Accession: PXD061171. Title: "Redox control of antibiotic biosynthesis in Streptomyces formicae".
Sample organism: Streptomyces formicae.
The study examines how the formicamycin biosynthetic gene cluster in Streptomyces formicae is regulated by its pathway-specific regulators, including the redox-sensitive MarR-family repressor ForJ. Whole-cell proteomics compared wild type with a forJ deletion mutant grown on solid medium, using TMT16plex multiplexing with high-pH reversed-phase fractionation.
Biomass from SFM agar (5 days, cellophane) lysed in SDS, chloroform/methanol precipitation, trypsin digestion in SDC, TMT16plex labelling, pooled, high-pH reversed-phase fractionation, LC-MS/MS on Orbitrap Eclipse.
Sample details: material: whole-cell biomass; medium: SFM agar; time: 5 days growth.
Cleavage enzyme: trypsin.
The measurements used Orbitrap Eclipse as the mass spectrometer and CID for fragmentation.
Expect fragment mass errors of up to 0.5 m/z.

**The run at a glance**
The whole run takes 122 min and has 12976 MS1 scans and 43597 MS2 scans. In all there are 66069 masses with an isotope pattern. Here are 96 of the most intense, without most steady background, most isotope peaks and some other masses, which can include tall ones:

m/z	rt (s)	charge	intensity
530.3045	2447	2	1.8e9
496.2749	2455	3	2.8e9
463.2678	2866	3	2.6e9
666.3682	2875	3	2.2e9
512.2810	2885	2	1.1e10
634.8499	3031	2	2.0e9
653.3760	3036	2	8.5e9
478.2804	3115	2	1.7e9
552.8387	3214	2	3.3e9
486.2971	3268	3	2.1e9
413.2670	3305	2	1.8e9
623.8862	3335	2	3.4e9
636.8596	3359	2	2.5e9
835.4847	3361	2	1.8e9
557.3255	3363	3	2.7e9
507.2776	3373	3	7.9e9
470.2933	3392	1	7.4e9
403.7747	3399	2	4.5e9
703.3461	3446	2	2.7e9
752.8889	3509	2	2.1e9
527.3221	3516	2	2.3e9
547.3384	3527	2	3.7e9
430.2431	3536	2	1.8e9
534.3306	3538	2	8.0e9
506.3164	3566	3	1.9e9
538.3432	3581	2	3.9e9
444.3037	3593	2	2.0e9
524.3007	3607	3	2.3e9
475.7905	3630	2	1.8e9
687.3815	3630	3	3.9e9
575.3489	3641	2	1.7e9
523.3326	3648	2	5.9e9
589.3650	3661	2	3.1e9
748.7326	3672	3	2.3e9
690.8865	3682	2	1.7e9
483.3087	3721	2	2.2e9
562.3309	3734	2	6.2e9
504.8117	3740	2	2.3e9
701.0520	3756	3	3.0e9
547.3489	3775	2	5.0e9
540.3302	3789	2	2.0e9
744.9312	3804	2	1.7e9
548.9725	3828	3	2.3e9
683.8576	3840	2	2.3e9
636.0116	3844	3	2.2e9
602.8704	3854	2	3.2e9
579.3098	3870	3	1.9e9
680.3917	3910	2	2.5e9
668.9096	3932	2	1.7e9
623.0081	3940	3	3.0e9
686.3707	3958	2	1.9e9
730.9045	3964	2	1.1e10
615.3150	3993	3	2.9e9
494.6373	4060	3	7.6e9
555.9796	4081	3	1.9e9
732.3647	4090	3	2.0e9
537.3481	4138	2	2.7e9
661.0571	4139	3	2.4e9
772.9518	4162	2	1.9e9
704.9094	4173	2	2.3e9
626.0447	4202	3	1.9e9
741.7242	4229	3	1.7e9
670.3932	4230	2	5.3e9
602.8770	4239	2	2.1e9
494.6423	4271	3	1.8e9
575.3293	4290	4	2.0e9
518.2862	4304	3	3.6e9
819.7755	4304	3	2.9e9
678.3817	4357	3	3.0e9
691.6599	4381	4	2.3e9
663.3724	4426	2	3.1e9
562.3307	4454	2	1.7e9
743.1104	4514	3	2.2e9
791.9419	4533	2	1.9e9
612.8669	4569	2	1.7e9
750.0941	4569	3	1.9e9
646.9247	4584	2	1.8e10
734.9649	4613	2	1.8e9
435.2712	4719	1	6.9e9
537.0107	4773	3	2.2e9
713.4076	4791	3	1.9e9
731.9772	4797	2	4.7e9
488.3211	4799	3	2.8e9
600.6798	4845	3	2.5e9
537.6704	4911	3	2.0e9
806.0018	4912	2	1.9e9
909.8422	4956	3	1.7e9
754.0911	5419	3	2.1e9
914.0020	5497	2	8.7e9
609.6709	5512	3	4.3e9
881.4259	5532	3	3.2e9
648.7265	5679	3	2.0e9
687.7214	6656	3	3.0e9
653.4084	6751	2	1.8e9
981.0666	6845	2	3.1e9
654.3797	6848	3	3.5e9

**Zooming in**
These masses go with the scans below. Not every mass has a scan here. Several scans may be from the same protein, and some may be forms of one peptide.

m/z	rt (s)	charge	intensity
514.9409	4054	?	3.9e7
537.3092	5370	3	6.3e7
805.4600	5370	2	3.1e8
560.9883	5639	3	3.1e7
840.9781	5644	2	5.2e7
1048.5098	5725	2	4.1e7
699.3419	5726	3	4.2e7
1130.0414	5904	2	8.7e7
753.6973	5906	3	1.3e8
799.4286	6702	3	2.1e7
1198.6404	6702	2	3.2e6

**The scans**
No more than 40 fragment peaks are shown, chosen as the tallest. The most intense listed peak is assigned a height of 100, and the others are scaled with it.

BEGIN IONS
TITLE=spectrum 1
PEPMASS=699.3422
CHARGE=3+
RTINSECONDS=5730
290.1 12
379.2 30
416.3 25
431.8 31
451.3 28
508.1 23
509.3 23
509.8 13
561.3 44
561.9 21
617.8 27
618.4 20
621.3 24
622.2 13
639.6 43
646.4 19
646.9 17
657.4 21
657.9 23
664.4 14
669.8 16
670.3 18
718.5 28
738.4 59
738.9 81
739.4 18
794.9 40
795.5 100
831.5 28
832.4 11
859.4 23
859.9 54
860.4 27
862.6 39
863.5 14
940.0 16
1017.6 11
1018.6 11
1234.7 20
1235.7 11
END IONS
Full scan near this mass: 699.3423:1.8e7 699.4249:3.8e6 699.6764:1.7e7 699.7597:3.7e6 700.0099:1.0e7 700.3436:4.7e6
Interpreted peaks: y3+ +C[Carbamidomethyl]EA (379.2), y4+ +E (508.1), y5+ +L (621.3), b4+ (718.5), b5+ +L (831.5), b6+ +W (1017.6), b8++ +NC[Carbamidomethyl] (646.4), b10++ +LA (738.4), b11++ +L (794.9), b12++ +E (859.9), b5+ isotope (832.4)
Shortlist: {"[TMTpro]-GDQILWNC[Carbamidomethyl]LALEC[Carbamidomethyl]EA": "strong"}
Source protein: Uncharacterized protein (KY5_6404c, A0A291QIL1)

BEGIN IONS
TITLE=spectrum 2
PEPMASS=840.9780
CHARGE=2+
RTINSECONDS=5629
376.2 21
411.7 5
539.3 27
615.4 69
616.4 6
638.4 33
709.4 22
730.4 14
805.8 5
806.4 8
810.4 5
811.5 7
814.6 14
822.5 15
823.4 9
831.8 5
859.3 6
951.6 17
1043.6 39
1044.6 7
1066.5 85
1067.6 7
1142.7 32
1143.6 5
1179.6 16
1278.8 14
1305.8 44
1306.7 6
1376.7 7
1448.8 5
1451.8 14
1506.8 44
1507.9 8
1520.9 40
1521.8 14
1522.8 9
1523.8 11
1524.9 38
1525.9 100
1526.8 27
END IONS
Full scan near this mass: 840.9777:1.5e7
Interpreted peaks: y5+ (615.4), y6+ +D (730.4), y7+ +E (859.3), y9+ +AI (1043.6), y10+ +V (1142.7), y11+ +Y (1305.8), b1+ +[TMTpro]-A (376.2), b2+ +Y (539.3), b3+ +V (638.4), b4+ +A (709.4), b5+ +I (822.5), b6+ +E (951.6), b7+ +D (1066.5), b8+ +I (1179.6), b9+ +V (1278.8), b11+ +ID (1506.8), y5+ isotope (616.4), b5+ isotope (823.4), y9+ isotope (1044.6), b7+ isotope (1067.6), y10+ isotope (1143.6), y11+ isotope (1306.7), b11+ isotope (1507.9)
Shortlist: {"[TMTpro]-AYVAIEDIVIDR": "very strong"}
Source protein: Uncharacterized protein (KY5_6404c, A0A291QIL1)

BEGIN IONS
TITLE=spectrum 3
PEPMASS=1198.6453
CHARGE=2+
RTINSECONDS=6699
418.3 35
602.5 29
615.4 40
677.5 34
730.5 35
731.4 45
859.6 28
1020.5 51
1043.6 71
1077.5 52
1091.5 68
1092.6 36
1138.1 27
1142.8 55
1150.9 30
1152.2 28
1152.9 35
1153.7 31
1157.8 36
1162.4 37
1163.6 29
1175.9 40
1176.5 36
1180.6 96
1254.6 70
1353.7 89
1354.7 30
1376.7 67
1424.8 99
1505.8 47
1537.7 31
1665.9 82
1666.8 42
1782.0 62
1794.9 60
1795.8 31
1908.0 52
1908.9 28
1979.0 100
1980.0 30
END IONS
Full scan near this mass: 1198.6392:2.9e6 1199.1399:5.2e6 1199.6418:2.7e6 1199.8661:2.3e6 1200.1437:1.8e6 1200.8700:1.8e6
Compared with scan 2, the neutral mass is about 715.33 Da heavier. The peaks in common include scan 2's y5+, y6+, y7+, y9+ and y10+. Shifted by that mass: that scan's b1+ to 1091.5 (b7+ here), b2+ to 1254.6 (b8+ here), b3+ to 1353.7 (b9+ here), b4+ to 1424.8 (b10+ here), b5+ to 1537.7 (b11+ here).
Interpreted peaks: y5+ (615.4), y6+ +D (730.5), y7+ +E (859.6), y9+ +AI (1043.6), y10+ +V (1142.8), y12+ +AY (1376.7), y13+ +E (1505.8), y14+ +C[Carbamidomethyl] (1665.9), y15+ +E (1794.9), y16+ +L (1908.0), y17+ +A (1979.0), b1+ +[TMTpro]-L (418.3), b3+ +AL (602.5), b4+ +E (731.4), b6+ +C[Carbamidomethyl]E (1020.5), b7+ +A (1091.5), b8+ +Y (1254.6), b9+ +V (1353.7), b10+ +A (1424.8), b11+ +I (1537.7), b13+ +ED (1782.0), b7+ isotope (1092.6), b9+ isotope (1354.7), y15+ isotope (1795.8), y16+ isotope (1908.9), y17+ isotope (1980.0)
Shortlist: {"[TMTpro]-LALEC[Carbamidomethyl]EAYVAIEDIVIDR": "strong"}
Source protein: Uncharacterized protein (KY5_6404c, A0A291QIL1)

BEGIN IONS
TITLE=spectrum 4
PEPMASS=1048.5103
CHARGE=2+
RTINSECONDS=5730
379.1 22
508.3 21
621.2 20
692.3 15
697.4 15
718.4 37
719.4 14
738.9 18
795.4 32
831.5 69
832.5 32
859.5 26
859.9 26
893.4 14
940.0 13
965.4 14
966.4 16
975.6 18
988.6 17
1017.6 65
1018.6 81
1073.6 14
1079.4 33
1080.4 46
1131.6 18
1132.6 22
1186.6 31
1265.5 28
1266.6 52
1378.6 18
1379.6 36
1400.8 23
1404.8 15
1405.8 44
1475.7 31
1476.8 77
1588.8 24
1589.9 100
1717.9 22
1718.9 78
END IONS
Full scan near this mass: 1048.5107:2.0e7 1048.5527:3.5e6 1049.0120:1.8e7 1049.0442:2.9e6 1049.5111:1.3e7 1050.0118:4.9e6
Same neutral mass as scan 1, at another charge and at about the same time. The peaks in common include that scan's b4+, b5+, b6+, y3+, y4+ and y5+.
Interpreted peaks: y3+ +C[Carbamidomethyl]EA (379.1), y4+ +E (508.3), y5+ +L (621.2), y6+ +A (692.3), y8+ +C[Carbamidomethyl]L (965.4), y9+ +N (1079.4), y10+ +W (1265.5), y11+ +L (1378.6), b4+ (718.4), b5+ +L (831.5), b6+ +W (1017.6), b7+ +N (1131.6), b9+ +C[Carbamidomethyl]L (1404.8), b10+ +A (1475.7), b11+ +L (1588.8), b12+ +E (1717.9), b4+ isotope (719.4), b5+ isotope (832.5)
Shortlist: {"[TMTpro]-GDQILWNC[Carbamidomethyl]LALEC[Carbamidomethyl]EA": "very strong"}
Source protein: Uncharacterized protein (KY5_6404c, A0A291QIL1)

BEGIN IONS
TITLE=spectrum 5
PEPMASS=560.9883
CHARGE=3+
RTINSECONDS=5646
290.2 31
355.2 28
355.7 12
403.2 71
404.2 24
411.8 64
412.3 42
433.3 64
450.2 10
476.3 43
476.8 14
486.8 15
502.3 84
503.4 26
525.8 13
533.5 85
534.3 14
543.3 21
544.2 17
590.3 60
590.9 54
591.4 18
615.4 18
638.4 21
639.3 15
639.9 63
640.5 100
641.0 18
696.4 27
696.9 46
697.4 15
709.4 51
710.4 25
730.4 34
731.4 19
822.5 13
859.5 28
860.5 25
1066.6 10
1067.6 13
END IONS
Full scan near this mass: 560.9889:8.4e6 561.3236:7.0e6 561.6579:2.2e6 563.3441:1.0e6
Same neutral mass as scan 2, at another charge and at about the same time. Shared peaks include that scan's b3+, b4+, b5+, b7+, y5+, y6+ and y7+.
Interpreted peaks: y2+ +DR (290.2), y3+ +I (403.2), y4+ +V (502.3), y5+ +I (615.4), y6+ +D (730.4), y7+ +E (859.5), y8++ +I (486.8), b3+ +[TMTpro]-AYV (638.4), b4+ +A (709.4), b4++ (355.2), b5+ +I (822.5), b6++ +E (476.3), b7+ +D (1066.6), b8++ +I (590.3), b9++ +V (639.9), b10++ +I (696.9), y3+ isotope (404.2), y4+ isotope (503.4), b4+ isotope (710.4), y6+ isotope (731.4)
Shortlist: {"[TMTpro]-AYVAIEDIVIDR": "very strong"}
Source protein: Uncharacterized protein (KY5_6404c, A0A291QIL1)

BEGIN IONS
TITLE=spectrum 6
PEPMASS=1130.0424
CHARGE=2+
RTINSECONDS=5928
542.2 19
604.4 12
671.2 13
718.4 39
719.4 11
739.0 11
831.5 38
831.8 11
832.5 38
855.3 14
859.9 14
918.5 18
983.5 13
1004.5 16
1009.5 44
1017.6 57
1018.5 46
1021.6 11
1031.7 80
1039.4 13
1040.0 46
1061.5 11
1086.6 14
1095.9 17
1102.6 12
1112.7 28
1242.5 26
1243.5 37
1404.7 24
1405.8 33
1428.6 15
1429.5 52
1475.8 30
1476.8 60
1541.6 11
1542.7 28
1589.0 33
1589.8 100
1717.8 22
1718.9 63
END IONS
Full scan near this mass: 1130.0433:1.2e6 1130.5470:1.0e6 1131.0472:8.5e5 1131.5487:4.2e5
Against scan 4, the neutral mass is about 163.06 Da heavier. Recurring here: that scan's b4+, b5+, b6+, b9+, b10+, b11+ and b12+. Moved by the same mass: that scan's y3+ to 542.2 (y4+ here), y4+ to 671.2 (y5+ here), y6+ to 855.3 (y7+ here), y9+ to 1242.5 (y10+ here), y10+ to 1428.6 (y11+ here).
Interpreted peaks: y4+ (542.2), y5+ +E (671.2), y7+ +AL (855.3), y10+ +NC[Carbamidomethyl]L (1242.5), y11+ +W (1428.6), y12+ +L (1541.6), b4+ (718.4), b5+ +L (831.5), b6+ +W (1017.6), b9+ +NC[Carbamidomethyl]L (1404.7), b10+ +A (1475.8), b11+ +L (1589.0), b12+ +E (1717.8), b4+ isotope (719.4), b6+ isotope (1018.5)
Shortlist: {"[TMTpro]-GDQILWNC[Carbamidomethyl]LALEC[Carbamidomethyl]EAY": "strong"}
Source protein: Uncharacterized protein (KY5_6404c, A0A291QIL1)

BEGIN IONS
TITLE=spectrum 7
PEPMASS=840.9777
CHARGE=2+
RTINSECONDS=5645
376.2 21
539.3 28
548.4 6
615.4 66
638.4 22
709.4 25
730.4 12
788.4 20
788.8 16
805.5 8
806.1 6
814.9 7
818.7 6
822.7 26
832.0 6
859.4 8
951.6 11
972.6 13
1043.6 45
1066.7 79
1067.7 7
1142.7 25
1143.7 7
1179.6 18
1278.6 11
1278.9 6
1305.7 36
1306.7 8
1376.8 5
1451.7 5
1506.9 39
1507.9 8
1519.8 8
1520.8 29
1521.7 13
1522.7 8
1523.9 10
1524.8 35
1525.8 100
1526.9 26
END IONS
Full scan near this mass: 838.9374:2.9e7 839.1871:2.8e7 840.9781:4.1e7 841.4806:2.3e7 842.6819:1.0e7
The same precursor as scan 2 and at about the same time. Shared peaks include that scan's b9+, b11+, y5+, y6+, y7+, y9+, y10+ and y11+.
Interpreted peaks: y5+ (615.4), y6+ +D (730.4), y7+ +E (859.4), y8+ +I (972.6), y9+ +A (1043.6), y10+ +V (1142.7), y11+ +Y (1305.7), b1+ +[TMTpro]-A (376.2), b2+ +Y (539.3), b3+ +V (638.4), b4+ +A (709.4), b5+ +I (822.7), b6+ +E (951.6), b7+ +D (1066.7), b8+ +I (1179.6), b9+ +V (1278.6), b11+ +ID (1506.9), b5-NH3+ (805.5), p-H2O++ (832.0), b7+ isotope (1067.7), y10+ isotope (1143.7), y11+ isotope (1306.7), b11+ isotope (1507.9)
Shortlist: {"[TMTpro]-AYVAIEDIVIDR": "very strong"}
Source protein: Uncharacterized protein (KY5_6404c, A0A291QIL1)

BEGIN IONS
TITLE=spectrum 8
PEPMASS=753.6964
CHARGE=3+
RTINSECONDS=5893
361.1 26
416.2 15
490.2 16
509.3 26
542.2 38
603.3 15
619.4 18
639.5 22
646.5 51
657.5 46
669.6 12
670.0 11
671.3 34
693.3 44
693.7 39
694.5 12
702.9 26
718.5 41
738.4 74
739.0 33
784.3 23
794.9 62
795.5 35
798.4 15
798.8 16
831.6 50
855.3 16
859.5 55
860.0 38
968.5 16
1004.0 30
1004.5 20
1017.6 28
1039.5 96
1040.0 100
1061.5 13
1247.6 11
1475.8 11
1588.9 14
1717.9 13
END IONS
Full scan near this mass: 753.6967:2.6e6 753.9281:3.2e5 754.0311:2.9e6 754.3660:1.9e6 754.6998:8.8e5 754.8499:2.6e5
The same neutral mass as scan 6, at another charge. The peaks in common include scan 6's b5+, b6+, b10+, b11+, b12+, y4+, y5+ and y7+.
Interpreted peaks: y4+ (542.2), y5+ +E (671.3), y6+ +L (784.3), y7+ +A (855.3), y8+ +L (968.5), b4+ (718.5), b5+ +L (831.6), b5++ (416.2), b6+ +W (1017.6), b6++ (509.3), b8++ +NC[Carbamidomethyl] (646.5), b9++ +L (702.9), b10+ +A (1475.8), b10++ (738.4), b11+ +L (1588.9), b11++ (794.9), b12+ +E (1717.9), b12++ (859.5), b14++ +C[Carbamidomethyl]E (1004.0), b15++ +A (1039.5)
Shortlist: {"[TMTpro]-GDQILWNC[Carbamidomethyl]LALEC[Carbamidomethyl]EAY": "very strong"}
Source protein: Uncharacterized protein (KY5_6404c, A0A291QIL1)

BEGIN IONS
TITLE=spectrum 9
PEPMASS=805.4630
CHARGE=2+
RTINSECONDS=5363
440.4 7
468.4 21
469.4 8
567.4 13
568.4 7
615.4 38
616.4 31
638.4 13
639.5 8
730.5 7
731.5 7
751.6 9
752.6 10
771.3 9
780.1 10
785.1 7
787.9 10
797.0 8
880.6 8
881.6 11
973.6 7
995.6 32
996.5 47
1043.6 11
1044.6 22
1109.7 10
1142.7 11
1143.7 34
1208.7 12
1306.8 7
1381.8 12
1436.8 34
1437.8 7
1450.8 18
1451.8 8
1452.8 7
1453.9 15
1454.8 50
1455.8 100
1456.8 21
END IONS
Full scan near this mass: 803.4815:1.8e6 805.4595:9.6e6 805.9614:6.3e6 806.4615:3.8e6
Compared with scan 7, the neutral mass is about 71.03 Da lighter. The peaks in common include that scan's y5+, y6+, y9+ and y10+. Moved by the same mass: scan 7's b2+ to 468.4 (b1+ here), b3+ to 567.4 (b2+ here), b4+ to 638.4 (b3+ here), b5+ to 751.6 (b4+ here), b6+ to 880.6 (b5+ here).
Interpreted peaks: y5+ (615.4), y6+ +D (730.5), y9+ +AIE (1043.6), y10+ +V (1142.7), b1+ +[TMTpro]-Y (468.4), b2+ +V (567.4), b3+ +A (638.4), b4+ +I (751.6), b5+ +E (880.6), b6+ +D (995.6), a1+ (440.4), b1+ isotope (469.4)
Shortlist: {"[TMTpro]-YVAIEDIVIDR": "very strong"}
Source protein: Uncharacterized protein (KY5_6404c, A0A291QIL1)

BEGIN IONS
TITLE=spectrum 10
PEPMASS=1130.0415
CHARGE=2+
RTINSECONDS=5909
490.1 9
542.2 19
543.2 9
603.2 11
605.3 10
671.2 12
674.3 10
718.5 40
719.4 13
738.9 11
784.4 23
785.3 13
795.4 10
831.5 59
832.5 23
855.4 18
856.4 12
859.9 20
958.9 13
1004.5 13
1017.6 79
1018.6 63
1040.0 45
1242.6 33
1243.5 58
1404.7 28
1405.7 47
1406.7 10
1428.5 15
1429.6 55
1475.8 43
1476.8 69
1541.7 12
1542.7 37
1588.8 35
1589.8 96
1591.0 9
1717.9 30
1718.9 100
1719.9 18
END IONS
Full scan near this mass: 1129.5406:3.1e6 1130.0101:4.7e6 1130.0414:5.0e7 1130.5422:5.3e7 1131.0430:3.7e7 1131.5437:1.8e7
The same neutral mass as scan 8, in a different charge state and at about the same time. Shared peaks include scan 8's b6+, b10+, b11+, b12+, y4+, y5+, y6+ and y7+.
Interpreted peaks: y4+ (542.2), y5+ +E (671.2), y6+ +L (784.4), y7+ +A (855.4), y10+ +NC[Carbamidomethyl]L (1242.6), y11+ +W (1428.5), y12+ +L (1541.7), b3+ +[TMTpro]-GDQ (605.3), b4+ +I (718.5), b5+ +L (831.5), b6+ +W (1017.6), b9+ +NC[Carbamidomethyl]L (1404.7), b10+ +A (1475.8), b11+ +L (1588.8), b12+ +E (1717.9), y4+ isotope (543.2), b4+ isotope (719.4), y6+ isotope (785.3), b5+ isotope (832.5), y7+ isotope (856.4), b6+ isotope (1018.6)
Shortlist: {"[TMTpro]-GDQILWNC[Carbamidomethyl]LALEC[Carbamidomethyl]EAY": "very strong"}
Source protein: Uncharacterized protein (KY5_6404c, A0A291QIL1)

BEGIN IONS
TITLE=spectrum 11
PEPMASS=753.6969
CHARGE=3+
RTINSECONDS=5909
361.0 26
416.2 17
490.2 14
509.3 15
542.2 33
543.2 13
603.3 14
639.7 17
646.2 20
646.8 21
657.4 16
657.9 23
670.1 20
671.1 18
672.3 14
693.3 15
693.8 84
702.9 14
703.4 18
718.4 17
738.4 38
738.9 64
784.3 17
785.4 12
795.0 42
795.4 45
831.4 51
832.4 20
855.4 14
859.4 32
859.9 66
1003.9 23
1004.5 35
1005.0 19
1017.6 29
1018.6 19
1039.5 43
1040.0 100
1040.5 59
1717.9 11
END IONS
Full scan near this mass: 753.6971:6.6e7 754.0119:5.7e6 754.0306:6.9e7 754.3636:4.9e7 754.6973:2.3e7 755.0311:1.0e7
Same neutral mass as scan 10, in a different charge state and at about the same time. The peaks in common include scan 10's b4+, b5+, b6+, b12+, y4+, y6+ and y7+.
Interpreted peaks: y4+ (542.2), y6+ +LE (784.3), y7+ +A (855.4), b4+ (718.4), b5+ +L (831.4), b6+ +W (1017.6), b6++ (509.3), b8++ +NC[Carbamidomethyl] (646.8), b9++ +L (702.9), b10++ +A (738.4), b11++ +L (795.4), b12+ +E (1717.9), b12++ (859.9), b14++ +C[Carbamidomethyl]E (1003.9), b15++ +A (1039.5), b9-H2O++ (693.8), y4+ isotope (543.2), b5+ isotope (832.4), b6+ isotope (1018.6)
Shortlist: {"[TMTpro]-GDQILWNC[Carbamidomethyl]LALEC[Carbamidomethyl]EAY": "strong"}
Source protein: Uncharacterized protein (KY5_6404c, A0A291QIL1)

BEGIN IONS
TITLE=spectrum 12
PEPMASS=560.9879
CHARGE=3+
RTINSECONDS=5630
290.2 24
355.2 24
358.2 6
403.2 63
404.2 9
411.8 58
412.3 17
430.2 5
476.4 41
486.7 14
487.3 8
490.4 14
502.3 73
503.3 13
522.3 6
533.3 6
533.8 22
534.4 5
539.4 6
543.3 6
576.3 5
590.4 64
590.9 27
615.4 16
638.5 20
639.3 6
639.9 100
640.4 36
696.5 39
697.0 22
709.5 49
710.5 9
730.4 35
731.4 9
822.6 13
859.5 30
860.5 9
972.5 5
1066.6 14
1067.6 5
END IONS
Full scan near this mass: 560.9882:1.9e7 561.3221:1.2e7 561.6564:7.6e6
The same neutral mass as scan 2, at another charge and at about the same time. The peaks in common include that scan's b2+, b3+, b4+, b5+, b7+, y5+, y6+ and y7+.
Interpreted peaks: y2+ +DR (290.2), y3+ +I (403.2), y4+ +V (502.3), y5+ +I (615.4), y6+ +D (730.4), y7+ +E (859.5), y7++ (430.2), y8+ +I (972.5), y8++ (486.7), b2+ +[TMTpro]-AY (539.4), b3+ +V (638.5), b4+ +A (709.5), b4++ (355.2), b5+ +I (822.6), b5++ (411.8), b6++ +E (476.4), b7+ +D (1066.6), b7++ (533.8), b8++ +I (590.4), b9++ +V (639.9), b10++ +I (696.5), y3+ isotope (404.2), y4+ isotope (503.3), b3+ isotope (639.3), b4+ isotope (710.5), y6+ isotope (731.4), y7+ isotope (860.5), b7+ isotope (1067.6)
Shortlist: {"[TMTpro]-AYVAIEDIVIDR": "very strong"}
Source protein: Uncharacterized protein (KY5_6404c, A0A291QIL1)

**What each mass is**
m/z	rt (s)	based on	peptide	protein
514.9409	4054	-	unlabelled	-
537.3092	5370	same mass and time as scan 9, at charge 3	[TMTpro]-YVAIEDIVIDR	Uncharacterized protein (A0A291QIL1)
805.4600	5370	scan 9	[TMTpro]-YVAIEDIVIDR	Uncharacterized protein (A0A291QIL1)
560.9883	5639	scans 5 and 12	[TMTpro]-AYVAIEDIVIDR	Uncharacterized protein (A0A291QIL1)
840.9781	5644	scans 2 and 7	[TMTpro]-AYVAIEDIVIDR	Uncharacterized protein (A0A291QIL1)
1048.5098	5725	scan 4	[TMTpro]-GDQILWNC[Carbamidomethyl]LALEC[Carbamidomethyl]EA	Uncharacterized protein (A0A291QIL1)
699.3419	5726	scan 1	[TMTpro]-GDQILWNC[Carbamidomethyl]LALEC[Carbamidomethyl]EA	Uncharacterized protein (A0A291QIL1)
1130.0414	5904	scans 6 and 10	[TMTpro]-GDQILWNC[Carbamidomethyl]LALEC[Carbamidomethyl]EAY	Uncharacterized protein (A0A291QIL1)
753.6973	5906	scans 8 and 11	[TMTpro]-GDQILWNC[Carbamidomethyl]LALEC[Carbamidomethyl]EAY	Uncharacterized protein (A0A291QIL1)
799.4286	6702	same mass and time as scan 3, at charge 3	[TMTpro]-LALEC[Carbamidomethyl]EAYVAIEDIVIDR	Uncharacterized protein (A0A291QIL1)
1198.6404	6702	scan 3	[TMTpro]-LALEC[Carbamidomethyl]EAYVAIEDIVIDR	Uncharacterized protein (A0A291QIL1)

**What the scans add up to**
- Scans 1, 2, 3, 4, 5, 6, 7, 8, 9, 10, 11 and 12: 5 peptides of Uncharacterized protein (KY5_6404c, A0A291QIL1). These scans cover residues 62-87 of its 142 residues.